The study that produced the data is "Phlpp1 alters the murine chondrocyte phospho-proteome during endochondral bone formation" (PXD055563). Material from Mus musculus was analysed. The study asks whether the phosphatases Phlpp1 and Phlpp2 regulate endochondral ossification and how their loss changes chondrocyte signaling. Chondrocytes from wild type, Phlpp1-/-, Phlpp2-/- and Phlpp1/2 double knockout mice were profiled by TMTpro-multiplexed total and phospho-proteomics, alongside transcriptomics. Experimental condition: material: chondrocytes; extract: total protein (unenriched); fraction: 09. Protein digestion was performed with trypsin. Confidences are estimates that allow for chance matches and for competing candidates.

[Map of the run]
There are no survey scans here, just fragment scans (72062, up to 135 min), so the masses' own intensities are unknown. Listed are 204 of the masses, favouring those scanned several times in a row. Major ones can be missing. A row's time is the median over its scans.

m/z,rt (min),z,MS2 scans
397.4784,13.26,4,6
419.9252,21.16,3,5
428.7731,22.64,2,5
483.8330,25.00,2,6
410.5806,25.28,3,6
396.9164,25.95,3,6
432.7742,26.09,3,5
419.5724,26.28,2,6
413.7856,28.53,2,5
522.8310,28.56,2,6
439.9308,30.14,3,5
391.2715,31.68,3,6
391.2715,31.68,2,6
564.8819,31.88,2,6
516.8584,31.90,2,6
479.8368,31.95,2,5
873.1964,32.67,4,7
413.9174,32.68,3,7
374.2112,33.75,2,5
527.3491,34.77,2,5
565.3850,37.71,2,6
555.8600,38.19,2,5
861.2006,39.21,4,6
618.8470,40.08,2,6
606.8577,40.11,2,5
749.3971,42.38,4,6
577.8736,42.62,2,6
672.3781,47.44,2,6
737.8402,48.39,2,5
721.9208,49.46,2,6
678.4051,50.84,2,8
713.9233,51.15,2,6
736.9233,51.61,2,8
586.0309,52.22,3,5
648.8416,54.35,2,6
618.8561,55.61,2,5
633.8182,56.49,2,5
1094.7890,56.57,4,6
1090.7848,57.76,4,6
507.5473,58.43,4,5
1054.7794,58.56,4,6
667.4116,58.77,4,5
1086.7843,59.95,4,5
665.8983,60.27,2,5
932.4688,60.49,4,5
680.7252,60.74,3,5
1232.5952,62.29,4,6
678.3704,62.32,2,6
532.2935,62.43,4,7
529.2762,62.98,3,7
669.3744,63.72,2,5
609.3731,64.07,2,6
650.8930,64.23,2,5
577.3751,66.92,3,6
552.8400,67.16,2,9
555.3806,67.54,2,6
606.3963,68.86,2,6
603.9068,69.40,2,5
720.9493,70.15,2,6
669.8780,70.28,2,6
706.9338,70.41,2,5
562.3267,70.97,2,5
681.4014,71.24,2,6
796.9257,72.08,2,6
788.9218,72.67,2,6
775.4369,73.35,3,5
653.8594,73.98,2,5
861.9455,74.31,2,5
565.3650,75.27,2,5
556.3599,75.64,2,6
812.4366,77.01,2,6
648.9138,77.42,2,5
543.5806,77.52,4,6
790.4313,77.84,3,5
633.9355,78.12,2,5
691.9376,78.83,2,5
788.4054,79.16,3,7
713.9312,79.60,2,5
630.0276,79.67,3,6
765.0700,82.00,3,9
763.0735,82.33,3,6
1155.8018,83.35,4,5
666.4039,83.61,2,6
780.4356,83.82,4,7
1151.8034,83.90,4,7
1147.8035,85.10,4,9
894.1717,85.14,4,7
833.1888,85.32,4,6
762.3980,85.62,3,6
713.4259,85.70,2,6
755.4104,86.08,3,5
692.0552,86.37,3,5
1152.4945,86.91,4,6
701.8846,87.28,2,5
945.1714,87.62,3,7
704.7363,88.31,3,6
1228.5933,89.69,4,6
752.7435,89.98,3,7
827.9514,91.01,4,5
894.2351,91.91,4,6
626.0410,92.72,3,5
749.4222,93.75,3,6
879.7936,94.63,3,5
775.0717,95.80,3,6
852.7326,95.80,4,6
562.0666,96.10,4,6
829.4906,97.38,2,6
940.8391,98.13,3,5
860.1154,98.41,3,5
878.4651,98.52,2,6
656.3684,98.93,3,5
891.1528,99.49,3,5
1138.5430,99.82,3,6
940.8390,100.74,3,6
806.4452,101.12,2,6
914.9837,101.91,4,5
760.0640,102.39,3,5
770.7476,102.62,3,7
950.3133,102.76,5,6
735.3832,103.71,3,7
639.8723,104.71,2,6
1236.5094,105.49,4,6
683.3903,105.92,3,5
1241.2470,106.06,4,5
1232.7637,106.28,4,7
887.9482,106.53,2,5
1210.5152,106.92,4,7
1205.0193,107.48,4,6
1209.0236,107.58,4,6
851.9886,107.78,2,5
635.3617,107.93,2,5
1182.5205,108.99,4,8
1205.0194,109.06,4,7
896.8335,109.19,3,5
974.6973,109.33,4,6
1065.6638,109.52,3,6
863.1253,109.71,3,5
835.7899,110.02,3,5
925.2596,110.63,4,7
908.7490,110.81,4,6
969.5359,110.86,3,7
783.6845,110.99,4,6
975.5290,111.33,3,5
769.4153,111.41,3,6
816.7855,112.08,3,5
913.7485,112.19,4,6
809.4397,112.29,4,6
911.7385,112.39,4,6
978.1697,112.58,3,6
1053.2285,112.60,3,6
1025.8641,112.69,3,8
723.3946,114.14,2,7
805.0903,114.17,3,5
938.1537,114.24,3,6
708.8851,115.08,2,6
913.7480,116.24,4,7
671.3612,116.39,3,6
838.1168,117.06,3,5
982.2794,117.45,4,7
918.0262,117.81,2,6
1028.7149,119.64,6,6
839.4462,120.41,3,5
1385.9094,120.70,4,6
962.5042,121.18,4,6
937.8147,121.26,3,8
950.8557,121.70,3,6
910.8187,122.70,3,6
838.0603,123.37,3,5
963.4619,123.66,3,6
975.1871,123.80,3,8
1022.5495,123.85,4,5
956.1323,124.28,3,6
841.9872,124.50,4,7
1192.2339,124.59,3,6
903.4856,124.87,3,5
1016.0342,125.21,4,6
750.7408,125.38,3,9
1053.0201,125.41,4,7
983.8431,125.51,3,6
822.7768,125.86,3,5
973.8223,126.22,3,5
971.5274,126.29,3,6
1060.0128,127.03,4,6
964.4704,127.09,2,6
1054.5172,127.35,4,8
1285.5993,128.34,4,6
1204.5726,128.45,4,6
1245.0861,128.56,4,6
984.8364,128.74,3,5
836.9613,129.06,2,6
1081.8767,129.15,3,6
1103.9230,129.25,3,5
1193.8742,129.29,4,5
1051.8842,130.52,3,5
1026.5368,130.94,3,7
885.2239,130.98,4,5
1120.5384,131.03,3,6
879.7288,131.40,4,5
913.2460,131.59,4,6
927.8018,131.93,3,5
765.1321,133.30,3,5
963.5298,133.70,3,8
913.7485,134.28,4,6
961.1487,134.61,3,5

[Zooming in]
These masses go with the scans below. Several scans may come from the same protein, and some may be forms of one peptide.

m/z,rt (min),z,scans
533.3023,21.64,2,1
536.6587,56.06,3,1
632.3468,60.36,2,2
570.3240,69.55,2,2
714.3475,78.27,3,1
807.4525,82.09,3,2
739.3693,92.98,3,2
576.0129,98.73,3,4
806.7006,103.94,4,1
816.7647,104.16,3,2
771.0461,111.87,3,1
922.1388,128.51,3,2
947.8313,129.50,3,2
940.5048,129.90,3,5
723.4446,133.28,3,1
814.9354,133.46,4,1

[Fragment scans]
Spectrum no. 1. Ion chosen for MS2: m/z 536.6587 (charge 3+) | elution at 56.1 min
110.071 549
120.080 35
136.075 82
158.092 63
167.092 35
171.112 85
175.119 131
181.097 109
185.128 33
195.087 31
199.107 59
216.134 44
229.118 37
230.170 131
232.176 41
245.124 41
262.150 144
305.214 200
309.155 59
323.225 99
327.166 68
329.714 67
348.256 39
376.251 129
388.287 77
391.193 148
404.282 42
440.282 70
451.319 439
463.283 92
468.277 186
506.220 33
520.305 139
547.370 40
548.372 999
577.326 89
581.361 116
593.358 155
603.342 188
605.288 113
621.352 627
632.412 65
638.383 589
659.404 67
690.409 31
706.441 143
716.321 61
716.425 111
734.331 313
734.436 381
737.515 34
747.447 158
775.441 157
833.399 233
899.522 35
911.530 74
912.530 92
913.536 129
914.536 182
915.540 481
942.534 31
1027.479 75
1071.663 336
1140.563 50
Proposed peptide: (tmtpro)-ASGTLPTQPK(tmtpro)
Confidence: 99%
Other contenders: none in contention
From: Eukaryotic translation initiation factor 4E transporter (Eif4enif1, Q9EST3)
Labelled peaks: {"y1": 451.319, "y2": 548.372, "b1": 376.251, "b2": 463.283, "b3": 520.305, "b4": 621.352, "b5": 734.436, "y3-NH3": 659.404, "b4-H2O": 603.342, "b5-H2O": 716.425, "a1": 348.256, "a4": 593.358, "a5": 706.441, "PTQ-H2O internal": 309.155, "PTQ internal": 327.166, "whole tag": 305.214}
Likely interfering peptide: (tmtpro)-YLGHVEVDESR (3+), giving y1 175.119, y2 262.150, y3 391.193, y4 506.220, b2 581.361, y5 605.288, b3 638.383, y6 734.331, b4 775.441, y7 833.399, y9 1027.479, y10 1140.563

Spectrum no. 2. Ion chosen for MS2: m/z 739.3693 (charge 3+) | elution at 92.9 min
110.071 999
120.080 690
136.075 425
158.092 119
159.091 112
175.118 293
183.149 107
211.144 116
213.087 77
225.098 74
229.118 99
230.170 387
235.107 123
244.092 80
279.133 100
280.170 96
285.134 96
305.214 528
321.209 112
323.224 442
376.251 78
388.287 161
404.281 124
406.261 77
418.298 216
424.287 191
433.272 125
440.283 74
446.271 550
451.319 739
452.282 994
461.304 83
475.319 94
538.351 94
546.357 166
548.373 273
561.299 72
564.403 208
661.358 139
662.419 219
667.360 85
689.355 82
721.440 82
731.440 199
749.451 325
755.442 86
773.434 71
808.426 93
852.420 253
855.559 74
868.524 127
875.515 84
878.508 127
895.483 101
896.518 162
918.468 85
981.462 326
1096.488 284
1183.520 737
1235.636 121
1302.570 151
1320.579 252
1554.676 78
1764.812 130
Proposed peptide: (tmtpro)-FPLSFHSDEYQDALSR
Confidence: 99%
Other contenders: none in contention
From: N-acetylgalactosamine-6-sulfatase (Galns, Q571E4)
Labelled peaks: {"y1": 175.118, "y4": 446.271, "y5": 561.299, "y6": 689.355, "y7": 852.420, "y8": 981.462, "y9": 1096.488, "y10": 1183.520, "y11": 1320.579, "y13": 1554.676, "y15": 1764.812, "b1": 452.282, "b3": 662.419, "b4": 749.451, "b5": 896.518, "b8": 1235.636, "y1-NH3": 158.092, "y11-H2O": 1302.570, "b4-H2O": 731.440, "b5-H2O": 878.508, "a1": 424.287, "a5": 868.524, "PL-CO internal": 183.149, "PL internal": 211.144, "HS internal": 225.098, "SF internal": 235.107, "QD internal": 244.092, "FH internal": 285.134, "Imm-H": 110.071, "Imm-F": 120.080, "Imm-Y": 136.075, "whole tag": 305.214}

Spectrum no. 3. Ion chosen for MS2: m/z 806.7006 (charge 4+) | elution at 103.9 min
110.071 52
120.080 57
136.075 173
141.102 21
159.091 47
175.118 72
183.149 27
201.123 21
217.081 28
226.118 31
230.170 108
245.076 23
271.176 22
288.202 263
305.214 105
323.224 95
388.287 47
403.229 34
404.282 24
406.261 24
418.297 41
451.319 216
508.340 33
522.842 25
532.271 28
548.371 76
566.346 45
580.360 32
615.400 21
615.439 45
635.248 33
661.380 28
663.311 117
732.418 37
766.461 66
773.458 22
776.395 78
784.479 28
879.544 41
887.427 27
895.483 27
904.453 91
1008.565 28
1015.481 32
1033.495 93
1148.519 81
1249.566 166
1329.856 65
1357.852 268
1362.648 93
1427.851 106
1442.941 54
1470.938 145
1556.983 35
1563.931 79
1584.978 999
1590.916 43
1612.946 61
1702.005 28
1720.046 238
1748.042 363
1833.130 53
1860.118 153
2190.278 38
Proposed peptide: (tmtpro)-RK(tmtpro)PAPAQLNYLLTDEQIMEDLR via the M+1 peak
Confidence: 99%
Other contenders: none in contention
From: Sin3 histone deacetylase corepressor complex component SDS3 (Suds3, Q8BR65)
Labelled peaks: {"y1": 175.118, "y2": 288.202, "y3": 403.229, "y4": 532.271, "y5": 663.311, "y6": 776.395, "y7": 904.453, "y8": 1033.495, "y9": 1148.519, "y10": 1249.566, "y11": 1362.648, "b6²⁺": 615.400, "b7": 1357.852, "b8": 1470.938, "b9": 1584.978, "b10": 1748.042, "b14": 2190.278, "y2-NH3": 271.176, "y7-NH3": 887.427, "y8-H2O": 1015.481, "b4-NH3²⁺": 522.842, "b9-NH3²⁺": 784.479, "a7": 1329.856, "a8": 1442.941, "a9": 1556.983, "a10": 1720.046, "TD internal": 217.081, "DE internal": 245.076, "Imm-Y": 136.075, "whole tag": 305.214}

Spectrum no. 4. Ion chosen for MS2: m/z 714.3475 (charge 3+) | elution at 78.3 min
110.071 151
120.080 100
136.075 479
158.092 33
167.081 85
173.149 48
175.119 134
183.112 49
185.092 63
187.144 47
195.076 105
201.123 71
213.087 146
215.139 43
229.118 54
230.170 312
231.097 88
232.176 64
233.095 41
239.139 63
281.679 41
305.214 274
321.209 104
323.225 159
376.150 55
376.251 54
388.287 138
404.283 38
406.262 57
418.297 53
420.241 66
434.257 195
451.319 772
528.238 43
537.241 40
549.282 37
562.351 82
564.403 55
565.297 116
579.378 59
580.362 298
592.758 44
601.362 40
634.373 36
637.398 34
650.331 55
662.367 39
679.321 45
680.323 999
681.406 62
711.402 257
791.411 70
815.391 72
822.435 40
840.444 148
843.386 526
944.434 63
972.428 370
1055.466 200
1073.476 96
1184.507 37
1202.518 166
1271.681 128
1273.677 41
Proposed peptide: (tmtpro)-EMDYETEVEMEK(tmtpro)
Confidence: 99%
Other contenders: none in contention
From: Nuclear pore complex protein Nup160 (Nup160, Q9Z0W3)
Labelled peaks: {"y1": 451.319, "y2": 580.362, "y3": 711.402, "y4": 840.444, "b1": 434.257, "b2": 565.297, "b3": 680.323, "b4": 843.386, "b5": 972.428, "b6": 1073.476, "b7": 1202.518, "y2-H2O": 562.351, "y2-H2O²⁺": 281.679, "y4-H2O": 822.435, "b6-H2O": 1055.466, "b7-H2O": 1184.507, "a1": 406.262, "a4": 815.391, "a5": 944.434, "EV-CO internal": 201.123, "ET-H2O internal": 213.087, "EV internal": 229.118, "ET internal": 231.097, "Imm-Y": 136.075, "whole tag": 305.214}

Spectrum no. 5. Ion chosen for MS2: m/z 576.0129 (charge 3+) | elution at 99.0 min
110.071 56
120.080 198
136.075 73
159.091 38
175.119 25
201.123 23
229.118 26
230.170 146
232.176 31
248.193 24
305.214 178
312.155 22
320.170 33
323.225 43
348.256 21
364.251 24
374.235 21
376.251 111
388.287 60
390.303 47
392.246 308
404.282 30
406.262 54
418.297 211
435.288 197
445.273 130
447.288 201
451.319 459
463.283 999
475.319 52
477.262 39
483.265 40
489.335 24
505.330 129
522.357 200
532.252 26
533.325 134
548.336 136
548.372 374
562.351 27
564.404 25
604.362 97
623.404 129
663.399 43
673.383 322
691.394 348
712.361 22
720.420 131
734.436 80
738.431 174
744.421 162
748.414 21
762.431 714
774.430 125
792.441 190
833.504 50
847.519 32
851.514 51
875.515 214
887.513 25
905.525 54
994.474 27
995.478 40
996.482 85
Proposed peptide: (tmtpro)-LDASAILDTAK(tmtpro)
Confidence: 99%
Other contenders: none in contention
From: Leucine-rich PPR motif-containing protein, mitochondrial (Lrpprc, Q6PB66)
Labelled peaks: {"y1": 451.319, "y2": 522.357, "y3": 623.404, "y4": 738.431, "y5": 851.514, "b1": 418.297, "b2": 533.325, "b3": 604.362, "b4": 691.394, "b5": 762.431, "b6": 875.515, "y4-H2O": 720.420, "y5-H2O": 833.504, "b4-H2O": 673.383, "b5-H2O": 744.421, "a1": 390.303, "a2": 505.330, "a4": 663.399, "a5": 734.436, "a6": 847.519, "LD-CO internal": 201.123, "LD internal": 229.118, "whole tag": 305.214}

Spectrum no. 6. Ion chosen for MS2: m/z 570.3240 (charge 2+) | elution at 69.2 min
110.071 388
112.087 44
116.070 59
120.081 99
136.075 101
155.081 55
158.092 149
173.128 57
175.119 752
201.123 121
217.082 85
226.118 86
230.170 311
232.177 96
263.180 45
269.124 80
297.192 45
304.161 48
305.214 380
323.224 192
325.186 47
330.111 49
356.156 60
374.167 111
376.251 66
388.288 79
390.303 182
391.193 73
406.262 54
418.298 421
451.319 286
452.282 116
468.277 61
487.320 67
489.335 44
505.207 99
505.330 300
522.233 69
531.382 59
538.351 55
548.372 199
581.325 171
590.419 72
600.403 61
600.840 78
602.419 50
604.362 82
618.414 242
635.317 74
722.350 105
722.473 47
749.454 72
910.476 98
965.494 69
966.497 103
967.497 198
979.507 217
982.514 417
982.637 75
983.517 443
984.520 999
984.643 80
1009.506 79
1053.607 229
Proposed peptide: (tmtpro)-LSIMSER
Confidence: 99%
Other contenders: none in contention
From: Leucine-rich PPR motif-containing protein, mitochondrial (Lrpprc, Q6PB66)
Labelled peaks: {"y1": 175.119, "y2": 304.161, "y3": 391.193, "y4": 522.233, "y5": 635.317, "y6": 722.350, "b1": 418.298, "b2": 505.330, "b3": 618.414, "b4": 749.454, "y1-NH3": 158.092, "y3-NH3": 374.167, "y4-NH3": 505.207, "b2-H2O": 487.320, "b3-H2O": 600.403, "a1": 390.303, "a3": 590.419, "Imm-R-NH3": 112.087, "whole tag": 305.214}

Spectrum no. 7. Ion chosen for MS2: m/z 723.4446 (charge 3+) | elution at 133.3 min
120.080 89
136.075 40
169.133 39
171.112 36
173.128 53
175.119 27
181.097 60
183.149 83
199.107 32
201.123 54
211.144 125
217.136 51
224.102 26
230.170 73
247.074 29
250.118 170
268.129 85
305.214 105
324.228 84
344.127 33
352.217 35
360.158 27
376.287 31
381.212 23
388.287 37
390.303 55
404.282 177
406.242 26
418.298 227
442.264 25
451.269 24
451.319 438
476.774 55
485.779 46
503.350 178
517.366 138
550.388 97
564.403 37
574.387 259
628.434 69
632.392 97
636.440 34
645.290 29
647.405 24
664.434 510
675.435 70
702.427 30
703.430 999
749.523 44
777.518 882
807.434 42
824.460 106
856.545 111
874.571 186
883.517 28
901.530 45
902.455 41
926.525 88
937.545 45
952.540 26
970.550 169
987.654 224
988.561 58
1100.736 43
Proposed peptide: (tmtpro)-IVFIPLLMLC(cam)NVK(tmtpro)
Confidence: 99%
Other contenders: none in contention
From: Equilibrative nucleoside transporter 1 (Slc29a1, Q9JIM1)
Labelled peaks: {"y1": 451.319, "y2": 550.388, "y4": 824.460, "y5": 937.545, "b1": 418.298, "b2": 517.366, "b3": 664.434, "b4": 777.518, "b5": 874.571, "b6": 987.654, "b7": 1100.736, "y3-NH3": 647.405, "y4-NH3": 807.434, "a1": 390.303, "a3": 636.440, "a4": 749.523, "IP-CO internal": 183.149, "IP internal": 211.144, "IPL internal": 324.228, "Imm-F": 120.080, "whole tag": 305.214}

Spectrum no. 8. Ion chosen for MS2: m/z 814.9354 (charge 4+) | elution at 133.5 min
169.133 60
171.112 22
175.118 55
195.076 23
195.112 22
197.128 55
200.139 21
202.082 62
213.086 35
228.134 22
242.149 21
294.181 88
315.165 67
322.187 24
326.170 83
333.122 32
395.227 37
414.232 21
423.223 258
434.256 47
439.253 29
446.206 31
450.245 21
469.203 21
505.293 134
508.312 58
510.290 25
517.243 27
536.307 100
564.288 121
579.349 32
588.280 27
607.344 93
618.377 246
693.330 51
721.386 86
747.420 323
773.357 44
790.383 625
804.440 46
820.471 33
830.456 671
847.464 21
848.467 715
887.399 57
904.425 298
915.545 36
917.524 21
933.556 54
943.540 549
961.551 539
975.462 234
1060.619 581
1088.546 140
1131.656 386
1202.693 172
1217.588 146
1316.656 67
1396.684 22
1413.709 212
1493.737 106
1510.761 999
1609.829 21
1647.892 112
Proposed peptide: (tmtpro)-EAIETIVAAMSNLVPPVELANPENQFR
Confidence: 99%
Other contenders: none in contention
From: Guanine nucleotide-binding protein G(s) subunit alpha isoforms XLas (Gnas, Q6R0H7)
Labelled peaks: {"y1": 175.118, "y2": 322.187, "y3": 450.245, "y4": 564.288, "y5": 693.330, "y6": 790.383, "y7": 904.425, "y8": 975.462, "y9": 1088.546, "y10": 1217.588, "y11": 1316.656, "y12": 1413.709, "y13": 1510.761, "y14": 1609.829, "b1": 434.256, "b2": 505.293, "b3": 618.377, "b4": 747.420, "b5": 848.467, "b6": 961.551, "b7": 1060.619, "b8": 1131.656, "b9": 1202.693, "b13": 1647.892, "y6-NH3": 773.357, "y7-NH3": 887.399, "y12-NH3": 1396.684, "y13-NH3": 1493.737, "b5-H2O": 830.456, "b6-H2O": 943.540, "a5": 820.471, "a6": 933.556, "VP-CO internal": 169.133, "VA internal": 171.112, "PP internal": 195.112, "VP internal": 197.128, "NL-CO internal": 200.139, "SN internal": 202.082, "NL internal": 228.134, "VAA internal": 242.149, "VPP internal": 294.181, "SNL internal": 315.165, "PVE internal": 326.170, "MSN internal": 333.122, "SNLV internal": 414.232, "PPVE internal": 423.223, "PVEL internal": 439.253, "MSNL internal": 446.206, "PENQ internal": 469.203, "PVELA internal": 510.290, "PPVEL internal": 536.307, "PPVELA internal": 607.344}

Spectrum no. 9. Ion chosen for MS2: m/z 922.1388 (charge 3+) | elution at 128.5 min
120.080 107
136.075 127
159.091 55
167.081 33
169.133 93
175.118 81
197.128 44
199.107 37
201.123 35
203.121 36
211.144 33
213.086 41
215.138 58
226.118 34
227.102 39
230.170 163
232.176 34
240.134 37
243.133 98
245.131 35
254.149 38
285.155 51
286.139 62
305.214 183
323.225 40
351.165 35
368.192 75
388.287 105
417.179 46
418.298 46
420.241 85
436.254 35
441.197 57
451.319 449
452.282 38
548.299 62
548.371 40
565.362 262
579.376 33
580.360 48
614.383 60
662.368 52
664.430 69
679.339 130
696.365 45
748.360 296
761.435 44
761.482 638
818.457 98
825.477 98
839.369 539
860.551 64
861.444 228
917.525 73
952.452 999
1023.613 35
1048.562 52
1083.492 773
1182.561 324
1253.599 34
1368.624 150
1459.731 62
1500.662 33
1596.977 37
Proposed peptide: (tmtpro)-DQMC(cam)LMVADMLEYVPVNK(tmtpro)
Confidence: 99%
Other contenders: none in contention
From: Nuclear pore complex protein Nup160 (Nup160, Q9Z0W3)
Labelled peaks: {"y1": 451.319, "y2": 565.362, "y3": 664.430, "y4": 761.482, "y5": 860.551, "y6": 1023.613, "b1": 420.241, "b2": 548.299, "b3": 679.339, "b4": 839.369, "b5": 952.452, "b6": 1083.492, "b7": 1182.561, "b8": 1253.599, "b9": 1368.624, "VP-CO internal": 169.133, "VP internal": 197.128, "LE-CO internal": 215.138, "LE internal": 243.133, "LM internal": 245.131, "VAD internal": 286.139, "MVAD internal": 417.179, "Imm-Y": 136.075, "whole tag": 305.214}

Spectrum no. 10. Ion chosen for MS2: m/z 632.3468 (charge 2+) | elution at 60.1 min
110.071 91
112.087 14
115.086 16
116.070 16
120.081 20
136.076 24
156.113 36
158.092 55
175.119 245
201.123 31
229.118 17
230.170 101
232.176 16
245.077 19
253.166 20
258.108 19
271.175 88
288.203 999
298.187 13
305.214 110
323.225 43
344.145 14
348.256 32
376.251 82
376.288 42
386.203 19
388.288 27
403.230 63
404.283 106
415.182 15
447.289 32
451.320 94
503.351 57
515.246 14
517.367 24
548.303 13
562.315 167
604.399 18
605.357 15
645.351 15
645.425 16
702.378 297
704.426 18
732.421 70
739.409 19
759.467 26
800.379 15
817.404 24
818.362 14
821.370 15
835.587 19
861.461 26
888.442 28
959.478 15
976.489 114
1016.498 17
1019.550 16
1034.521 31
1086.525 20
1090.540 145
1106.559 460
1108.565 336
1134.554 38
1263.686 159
Proposed peptide: (tmtpro)-AADAVEDLR
Confidence: 99%
Other contenders: none in contention
From: Protein kinase C and casein kinase substrate in neurons protein 2 (Pacsin2, Q9WVE8)
Labelled peaks: {"y1": 175.119, "y2": 288.203, "y3": 403.230, "y6": 702.378, "y7": 817.404, "y8": 888.442, "b1": 376.251, "b2": 447.289, "b3": 562.315, "b5": 732.421, "b6": 861.461, "b7": 976.489, "y1-NH3": 158.092, "y2-NH3": 271.175, "y3-NH3": 386.203, "y4-NH3": 515.246, "y7-NH3": 800.379, "a1": 348.256, "a5": 704.426, "precursor": 1263.686, "VE-CO internal": 201.123, "VE internal": 229.118, "ED internal": 245.077, "ADA internal": 258.108, "VED internal": 344.145, "DAVE internal": 415.182, "Imm-R-NH3": 112.087, "whole tag": 305.214}

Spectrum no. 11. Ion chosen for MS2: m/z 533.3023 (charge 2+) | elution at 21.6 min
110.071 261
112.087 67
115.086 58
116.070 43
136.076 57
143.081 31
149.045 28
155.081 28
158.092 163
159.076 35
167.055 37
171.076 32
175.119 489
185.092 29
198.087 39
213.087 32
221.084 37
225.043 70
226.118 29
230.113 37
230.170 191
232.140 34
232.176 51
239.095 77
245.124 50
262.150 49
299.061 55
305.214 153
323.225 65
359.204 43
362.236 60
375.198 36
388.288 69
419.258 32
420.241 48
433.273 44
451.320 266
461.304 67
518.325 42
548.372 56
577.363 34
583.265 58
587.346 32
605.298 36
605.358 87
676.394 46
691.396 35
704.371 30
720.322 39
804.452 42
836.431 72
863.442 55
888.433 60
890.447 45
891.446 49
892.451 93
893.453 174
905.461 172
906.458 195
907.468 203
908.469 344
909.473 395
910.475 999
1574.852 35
Proposed peptide: (tmtpro)-GVGSAQSR
Confidence: 99%
Other contenders: none in contention
From: Tonsoku-like protein (Tonsl, Q6NZL6)
Labelled peaks: {"y1": 175.119, "y2": 262.150, "y6": 605.298, "y7": 704.371, "b1": 362.236, "b2": 461.304, "b3": 518.325, "b4": 605.358, "b5": 676.394, "b6": 804.452, "y1-NH3": 158.092, "y2-NH3": 245.124, "b4-H2O": 587.346, "a4": 577.363, "Imm-R-NH3": 112.087, "whole tag": 305.214}

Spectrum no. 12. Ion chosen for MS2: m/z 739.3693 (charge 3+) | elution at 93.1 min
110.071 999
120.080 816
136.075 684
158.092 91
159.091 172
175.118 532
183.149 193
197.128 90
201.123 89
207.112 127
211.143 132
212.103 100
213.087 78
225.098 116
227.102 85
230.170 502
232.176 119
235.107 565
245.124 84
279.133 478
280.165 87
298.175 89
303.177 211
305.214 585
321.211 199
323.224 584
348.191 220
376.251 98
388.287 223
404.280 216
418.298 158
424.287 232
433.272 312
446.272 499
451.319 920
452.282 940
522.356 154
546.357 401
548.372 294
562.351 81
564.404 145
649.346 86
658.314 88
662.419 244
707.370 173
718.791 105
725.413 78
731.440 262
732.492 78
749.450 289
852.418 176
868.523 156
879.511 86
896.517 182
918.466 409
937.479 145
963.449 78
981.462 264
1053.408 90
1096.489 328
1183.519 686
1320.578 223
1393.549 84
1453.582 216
The same precursor as scan 2 and at about the same time. Shared peaks include that scan's b5, y1, y4, y7, y8, y9, y10 and y11.
Proposed peptide: (tmtpro)-FPLSFHSDEYQDALSR
Confidence: 99%
Other contenders: none in contention
From: N-acetylgalactosamine-6-sulfatase (Galns, Q571E4)
Labelled peaks: {"y1": 175.118, "y4": 446.272, "y7": 852.418, "y8": 981.462, "y9": 1096.489, "y10": 1183.519, "y11": 1320.578, "b1": 452.282, "b3": 662.419, "b4": 749.450, "b5": 896.517, "y1-NH3": 158.092, "y2-NH3": 245.124, "y8-H2O": 963.449, "b4-H2O": 731.440, "a1": 424.287, "a5": 868.523, "PL-CO internal": 183.149, "LS internal": 201.123, "SF-CO internal": 207.112, "PL internal": 211.143, "HS internal": 225.098, "SF internal": 235.107, "PLS-H2O internal": 280.165, "PLS internal": 298.175, "LSF internal": 348.191, "Imm-H": 110.071, "Imm-F": 120.080, "Imm-Y": 136.075, "whole tag": 305.214}

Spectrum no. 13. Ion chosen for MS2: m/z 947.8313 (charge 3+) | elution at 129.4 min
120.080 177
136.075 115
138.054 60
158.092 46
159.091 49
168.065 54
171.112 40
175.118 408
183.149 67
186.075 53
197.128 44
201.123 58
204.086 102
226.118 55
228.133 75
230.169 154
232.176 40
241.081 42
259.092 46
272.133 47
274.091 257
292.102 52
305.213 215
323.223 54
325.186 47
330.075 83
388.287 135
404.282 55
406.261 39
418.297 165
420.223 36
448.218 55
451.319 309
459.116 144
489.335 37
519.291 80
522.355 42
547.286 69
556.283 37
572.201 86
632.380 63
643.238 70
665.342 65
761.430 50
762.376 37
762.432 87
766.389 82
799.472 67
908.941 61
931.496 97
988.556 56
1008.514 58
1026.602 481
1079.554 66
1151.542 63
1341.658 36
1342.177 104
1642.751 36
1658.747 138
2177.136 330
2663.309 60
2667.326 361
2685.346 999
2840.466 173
Proposed peptide: (tmtpro)-TSGDTLELVEESLDLNLLNNAVR with a sodium ion in place of a proton (+21.982 Da) (unlocalised)
Confidence: 40%
Other contenders: something else [60%]
From: Nuclear pore complex protein Nup160 (Nup160, Q9Z0W3), if the peptide is right
Labelled peaks: {"y1": 175.118, "y7": 799.472, "y9": 1026.602, "y19": 2177.136, "b1": 406.261, "b4": 665.342, "b5": 766.389, "b7": 1008.514, "y1-NH3": 158.092, "y5-NH3": 556.283, "whole tag": 305.213}

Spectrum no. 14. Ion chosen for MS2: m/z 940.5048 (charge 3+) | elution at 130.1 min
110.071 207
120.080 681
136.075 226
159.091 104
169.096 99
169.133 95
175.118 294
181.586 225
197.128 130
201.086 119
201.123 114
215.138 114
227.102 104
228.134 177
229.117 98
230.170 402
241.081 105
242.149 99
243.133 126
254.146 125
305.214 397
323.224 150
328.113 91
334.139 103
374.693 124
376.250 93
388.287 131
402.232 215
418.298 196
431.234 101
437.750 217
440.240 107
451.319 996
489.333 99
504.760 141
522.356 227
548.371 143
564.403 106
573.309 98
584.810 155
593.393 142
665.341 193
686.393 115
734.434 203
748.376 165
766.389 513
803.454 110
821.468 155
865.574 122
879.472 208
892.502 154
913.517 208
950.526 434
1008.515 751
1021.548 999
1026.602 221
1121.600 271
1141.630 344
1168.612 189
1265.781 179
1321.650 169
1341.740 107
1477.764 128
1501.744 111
Proposed peptide: (tmtpro)-TSGDTLELVEESLDLNLLNNAVR
Confidence: 99%
Other contenders: none in contention
From: Nuclear pore complex protein Nup160 (Nup160, Q9Z0W3)
Labelled peaks: {"y1": 175.118, "y5": 573.309, "y6": 686.393, "y8": 913.517, "y9": 1026.602, "y10": 1141.630, "y12": 1341.740, "b4": 665.341, "b5": 766.389, "b6": 879.472, "b7": 1008.515, "b8": 1121.600, "b5-H2O": 748.376, "whole tag": 305.214}

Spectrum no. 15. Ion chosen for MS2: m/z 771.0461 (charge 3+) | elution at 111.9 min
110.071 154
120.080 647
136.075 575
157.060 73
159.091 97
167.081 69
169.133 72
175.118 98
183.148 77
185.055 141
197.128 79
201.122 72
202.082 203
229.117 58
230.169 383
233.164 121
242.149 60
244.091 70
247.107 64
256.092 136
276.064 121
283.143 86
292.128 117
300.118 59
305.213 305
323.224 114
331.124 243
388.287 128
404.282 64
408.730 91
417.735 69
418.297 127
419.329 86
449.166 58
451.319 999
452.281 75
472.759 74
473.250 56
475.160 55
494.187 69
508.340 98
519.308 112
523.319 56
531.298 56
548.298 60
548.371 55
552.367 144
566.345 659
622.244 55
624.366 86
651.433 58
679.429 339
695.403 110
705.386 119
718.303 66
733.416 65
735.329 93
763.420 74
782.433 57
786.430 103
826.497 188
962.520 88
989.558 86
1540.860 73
Proposed peptide: SNEYQLIDC(cam)AQYFLDK(tmtpro)
Confidence: 99%
Other contenders: none in contention
From: Guanine nucleotide-binding protein G(s) subunit alpha isoforms XLas (Gnas, Q6R0H7)
Labelled peaks: {"y1": 451.319, "y2": 566.345, "y3": 679.429, "y4": 826.497, "y5": 989.558, "b2": 202.082, "b3": 331.124, "b4": 494.187, "b5": 622.244, "b6": 735.329, "b2-NH3": 185.055, "b6-NH3": 718.303, "ID-CO internal": 201.122, "ID internal": 229.117, "QL internal": 242.149, "NE internal": 244.091, "DC(cam) internal": 276.064, "YQ internal": 292.128, "DC(cam)AQ internal": 475.160, "Imm-F": 120.080, "Imm-Y": 136.075, "whole tag": 305.213}

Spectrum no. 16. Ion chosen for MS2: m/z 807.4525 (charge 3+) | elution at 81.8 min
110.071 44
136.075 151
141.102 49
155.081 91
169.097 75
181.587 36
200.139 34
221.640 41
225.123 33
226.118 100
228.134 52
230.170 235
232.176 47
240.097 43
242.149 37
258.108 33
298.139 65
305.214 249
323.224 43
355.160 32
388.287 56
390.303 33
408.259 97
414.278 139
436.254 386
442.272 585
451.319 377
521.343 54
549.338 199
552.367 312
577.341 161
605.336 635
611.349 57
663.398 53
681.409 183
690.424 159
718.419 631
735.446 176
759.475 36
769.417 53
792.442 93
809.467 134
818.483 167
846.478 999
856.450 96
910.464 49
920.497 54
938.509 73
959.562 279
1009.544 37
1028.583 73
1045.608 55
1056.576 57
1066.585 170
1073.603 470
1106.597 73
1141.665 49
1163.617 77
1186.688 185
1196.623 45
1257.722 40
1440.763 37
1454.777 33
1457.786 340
Proposed peptide: (tmtpro)-HYLQLNLAGPAEQETK(tmtpro)
Confidence: 99%
Other contenders: none in contention
From: Equilibrative nucleoside transporter 1 (Slc29a1, Q9JIM1)
Labelled peaks: {"y1": 451.319, "y2": 552.367, "y3": 681.409, "y4": 809.467, "y5": 938.509, "y6": 1009.544, "y7": 1106.597, "y8": 1163.617, "b1": 442.272, "b1²⁺": 221.640, "b2": 605.336, "b3": 718.419, "b4": 846.478, "b5": 959.562, "b6": 1073.603, "b7": 1186.688, "b8": 1257.722, "y3-H2O": 663.398, "y4-NH3": 792.442, "y5-H2O": 920.497, "b6-NH3": 1056.576, "a1": 414.278, "a2": 577.341, "a3": 690.424, "a4": 818.483, "a6": 1045.608, "PA-CO internal": 141.102, "GP internal": 155.081, "PA internal": 169.097, "LN-CO internal": 200.139, "AGP internal": 226.118, "LN internal": 228.134, "EQ-H2O internal": 240.097, "LQ internal": 242.149, "EQ internal": 258.108, "PAE internal": 298.139, "GPAE internal": 355.160, "Imm-H": 110.071, "Imm-Y": 136.075, "whole tag": 305.214}

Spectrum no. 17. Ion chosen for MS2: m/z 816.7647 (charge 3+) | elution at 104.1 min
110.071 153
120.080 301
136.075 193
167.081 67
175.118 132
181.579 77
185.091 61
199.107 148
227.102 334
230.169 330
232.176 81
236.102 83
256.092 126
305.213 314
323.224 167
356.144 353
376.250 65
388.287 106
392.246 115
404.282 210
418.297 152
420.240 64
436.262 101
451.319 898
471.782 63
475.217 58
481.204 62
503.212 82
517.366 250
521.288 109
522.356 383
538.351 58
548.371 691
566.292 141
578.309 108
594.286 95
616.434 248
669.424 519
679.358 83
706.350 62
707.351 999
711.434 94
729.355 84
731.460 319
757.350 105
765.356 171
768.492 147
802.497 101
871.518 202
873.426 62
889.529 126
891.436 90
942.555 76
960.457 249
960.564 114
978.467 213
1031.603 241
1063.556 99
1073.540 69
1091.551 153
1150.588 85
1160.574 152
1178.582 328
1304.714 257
Proposed peptide: (tmtpro)-SEGEPSSLSPEEFVFAK(tmtpro)
Confidence: 99%
Other contenders: none in contention
From: DNA replication complex GINS protein SLD5 (Gins4, Q99LZ3)
Labelled peaks: {"y1": 451.319, "y2": 522.356, "y3": 669.424, "y4": 768.492, "b1": 392.246, "b2": 521.288, "b3": 578.309, "b4": 707.351, "b6": 891.436, "b7": 978.467, "b8": 1091.551, "b9": 1178.582, "b6-H2O": 873.426, "b7-H2O": 960.457, "b8-H2O": 1073.540, "b9-H2O": 1160.574, "a4": 679.358, "a8": 1063.556, "a9": 1150.588, "PS-H2O internal": 167.081, "PS internal": 185.091, "EP-CO internal": 199.107, "EP internal": 227.102, "PEE internal": 356.144, "PEEF internal": 503.212, "Imm-F": 120.080, "whole tag": 305.213}

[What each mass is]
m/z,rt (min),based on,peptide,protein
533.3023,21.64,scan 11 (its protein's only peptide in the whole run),(tmtpro)-GVGSAQSR,Tonsl (rests on one peptide)
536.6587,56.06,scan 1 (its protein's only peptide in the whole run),(tmtpro)-ASGTLPTQPK(tmtpro),Eif4enif1 (rests on one peptide)
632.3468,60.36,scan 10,(tmtpro)-AADAVEDLR,Pacsin2
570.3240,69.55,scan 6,(tmtpro)-LSIMSER,Lrpprc
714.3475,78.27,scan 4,(tmtpro)-EMDYETEVEMEK(tmtpro),Nup160
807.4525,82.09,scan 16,(tmtpro)-HYLQLNLAGPAEQETK(tmtpro),Slc29a1
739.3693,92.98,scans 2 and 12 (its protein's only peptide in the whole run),(tmtpro)-FPLSFHSDEYQDALSR,Galns (rests on one peptide)
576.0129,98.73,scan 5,(tmtpro)-LDASAILDTAK(tmtpro),Lrpprc
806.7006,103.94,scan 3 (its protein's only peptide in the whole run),(tmtpro)-RK(tmtpro)PAPAQLNYLLTDEQIMEDLR via the M+1 peak,Suds3 (rests on one peptide)
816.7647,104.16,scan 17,(tmtpro)-SEGEPSSLSPEEFVFAK(tmtpro),Gins4
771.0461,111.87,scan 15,SNEYQLIDC(cam)AQYFLDK(tmtpro),Gnas
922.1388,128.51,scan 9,(tmtpro)-DQMC(cam)LMVADMLEYVPVNK(tmtpro),Nup160
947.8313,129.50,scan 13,"(tmtpro)-TSGDTLELVEESLDLNLLNNAVR, carrying a sodium ion in place of a proton (+21.982 Da) at an undetermined site (only a guess)","Nup160, if the peptide is right"
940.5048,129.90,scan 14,(tmtpro)-TSGDTLELVEESLDLNLLNNAVR,Nup160
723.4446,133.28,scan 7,(tmtpro)-IVFIPLLMLC(cam)NVK(tmtpro),Slc29a1
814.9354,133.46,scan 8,(tmtpro)-EAIETIVAAMSNLVPPVELANPENQFR,Gnas

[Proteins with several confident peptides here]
- Scans 4, 9 and 14: 3 peptides of Nuclear pore complex protein Nup160 (Nup160, Q9Z0W3). These scans cover residues 73-95, 281-298 and 644-655 of its 1402 residues. Scan 13 may belong here too.
- Scans 5 and 6: 2 peptides of Leucine-rich PPR motif-containing protein, mitochondrial (Lrpprc, Q6PB66). These scans cover residues 739-749 and 1235-1241 of its 1392 residues.
- Scans 7 and 16: 2 peptides of Equilibrative nucleoside transporter 1 (Slc29a1, Q9JIM1). These scans cover residues 234-249 and 369-381 of its 460 residues.
- Scans 8 and 15: 2 peptides of Guanine nucleotide-binding protein G(s) subunit alpha isoforms XLas (Gnas, Q6R0H7). These scans cover residues 840-866 and 905-920 of its 1133 residues.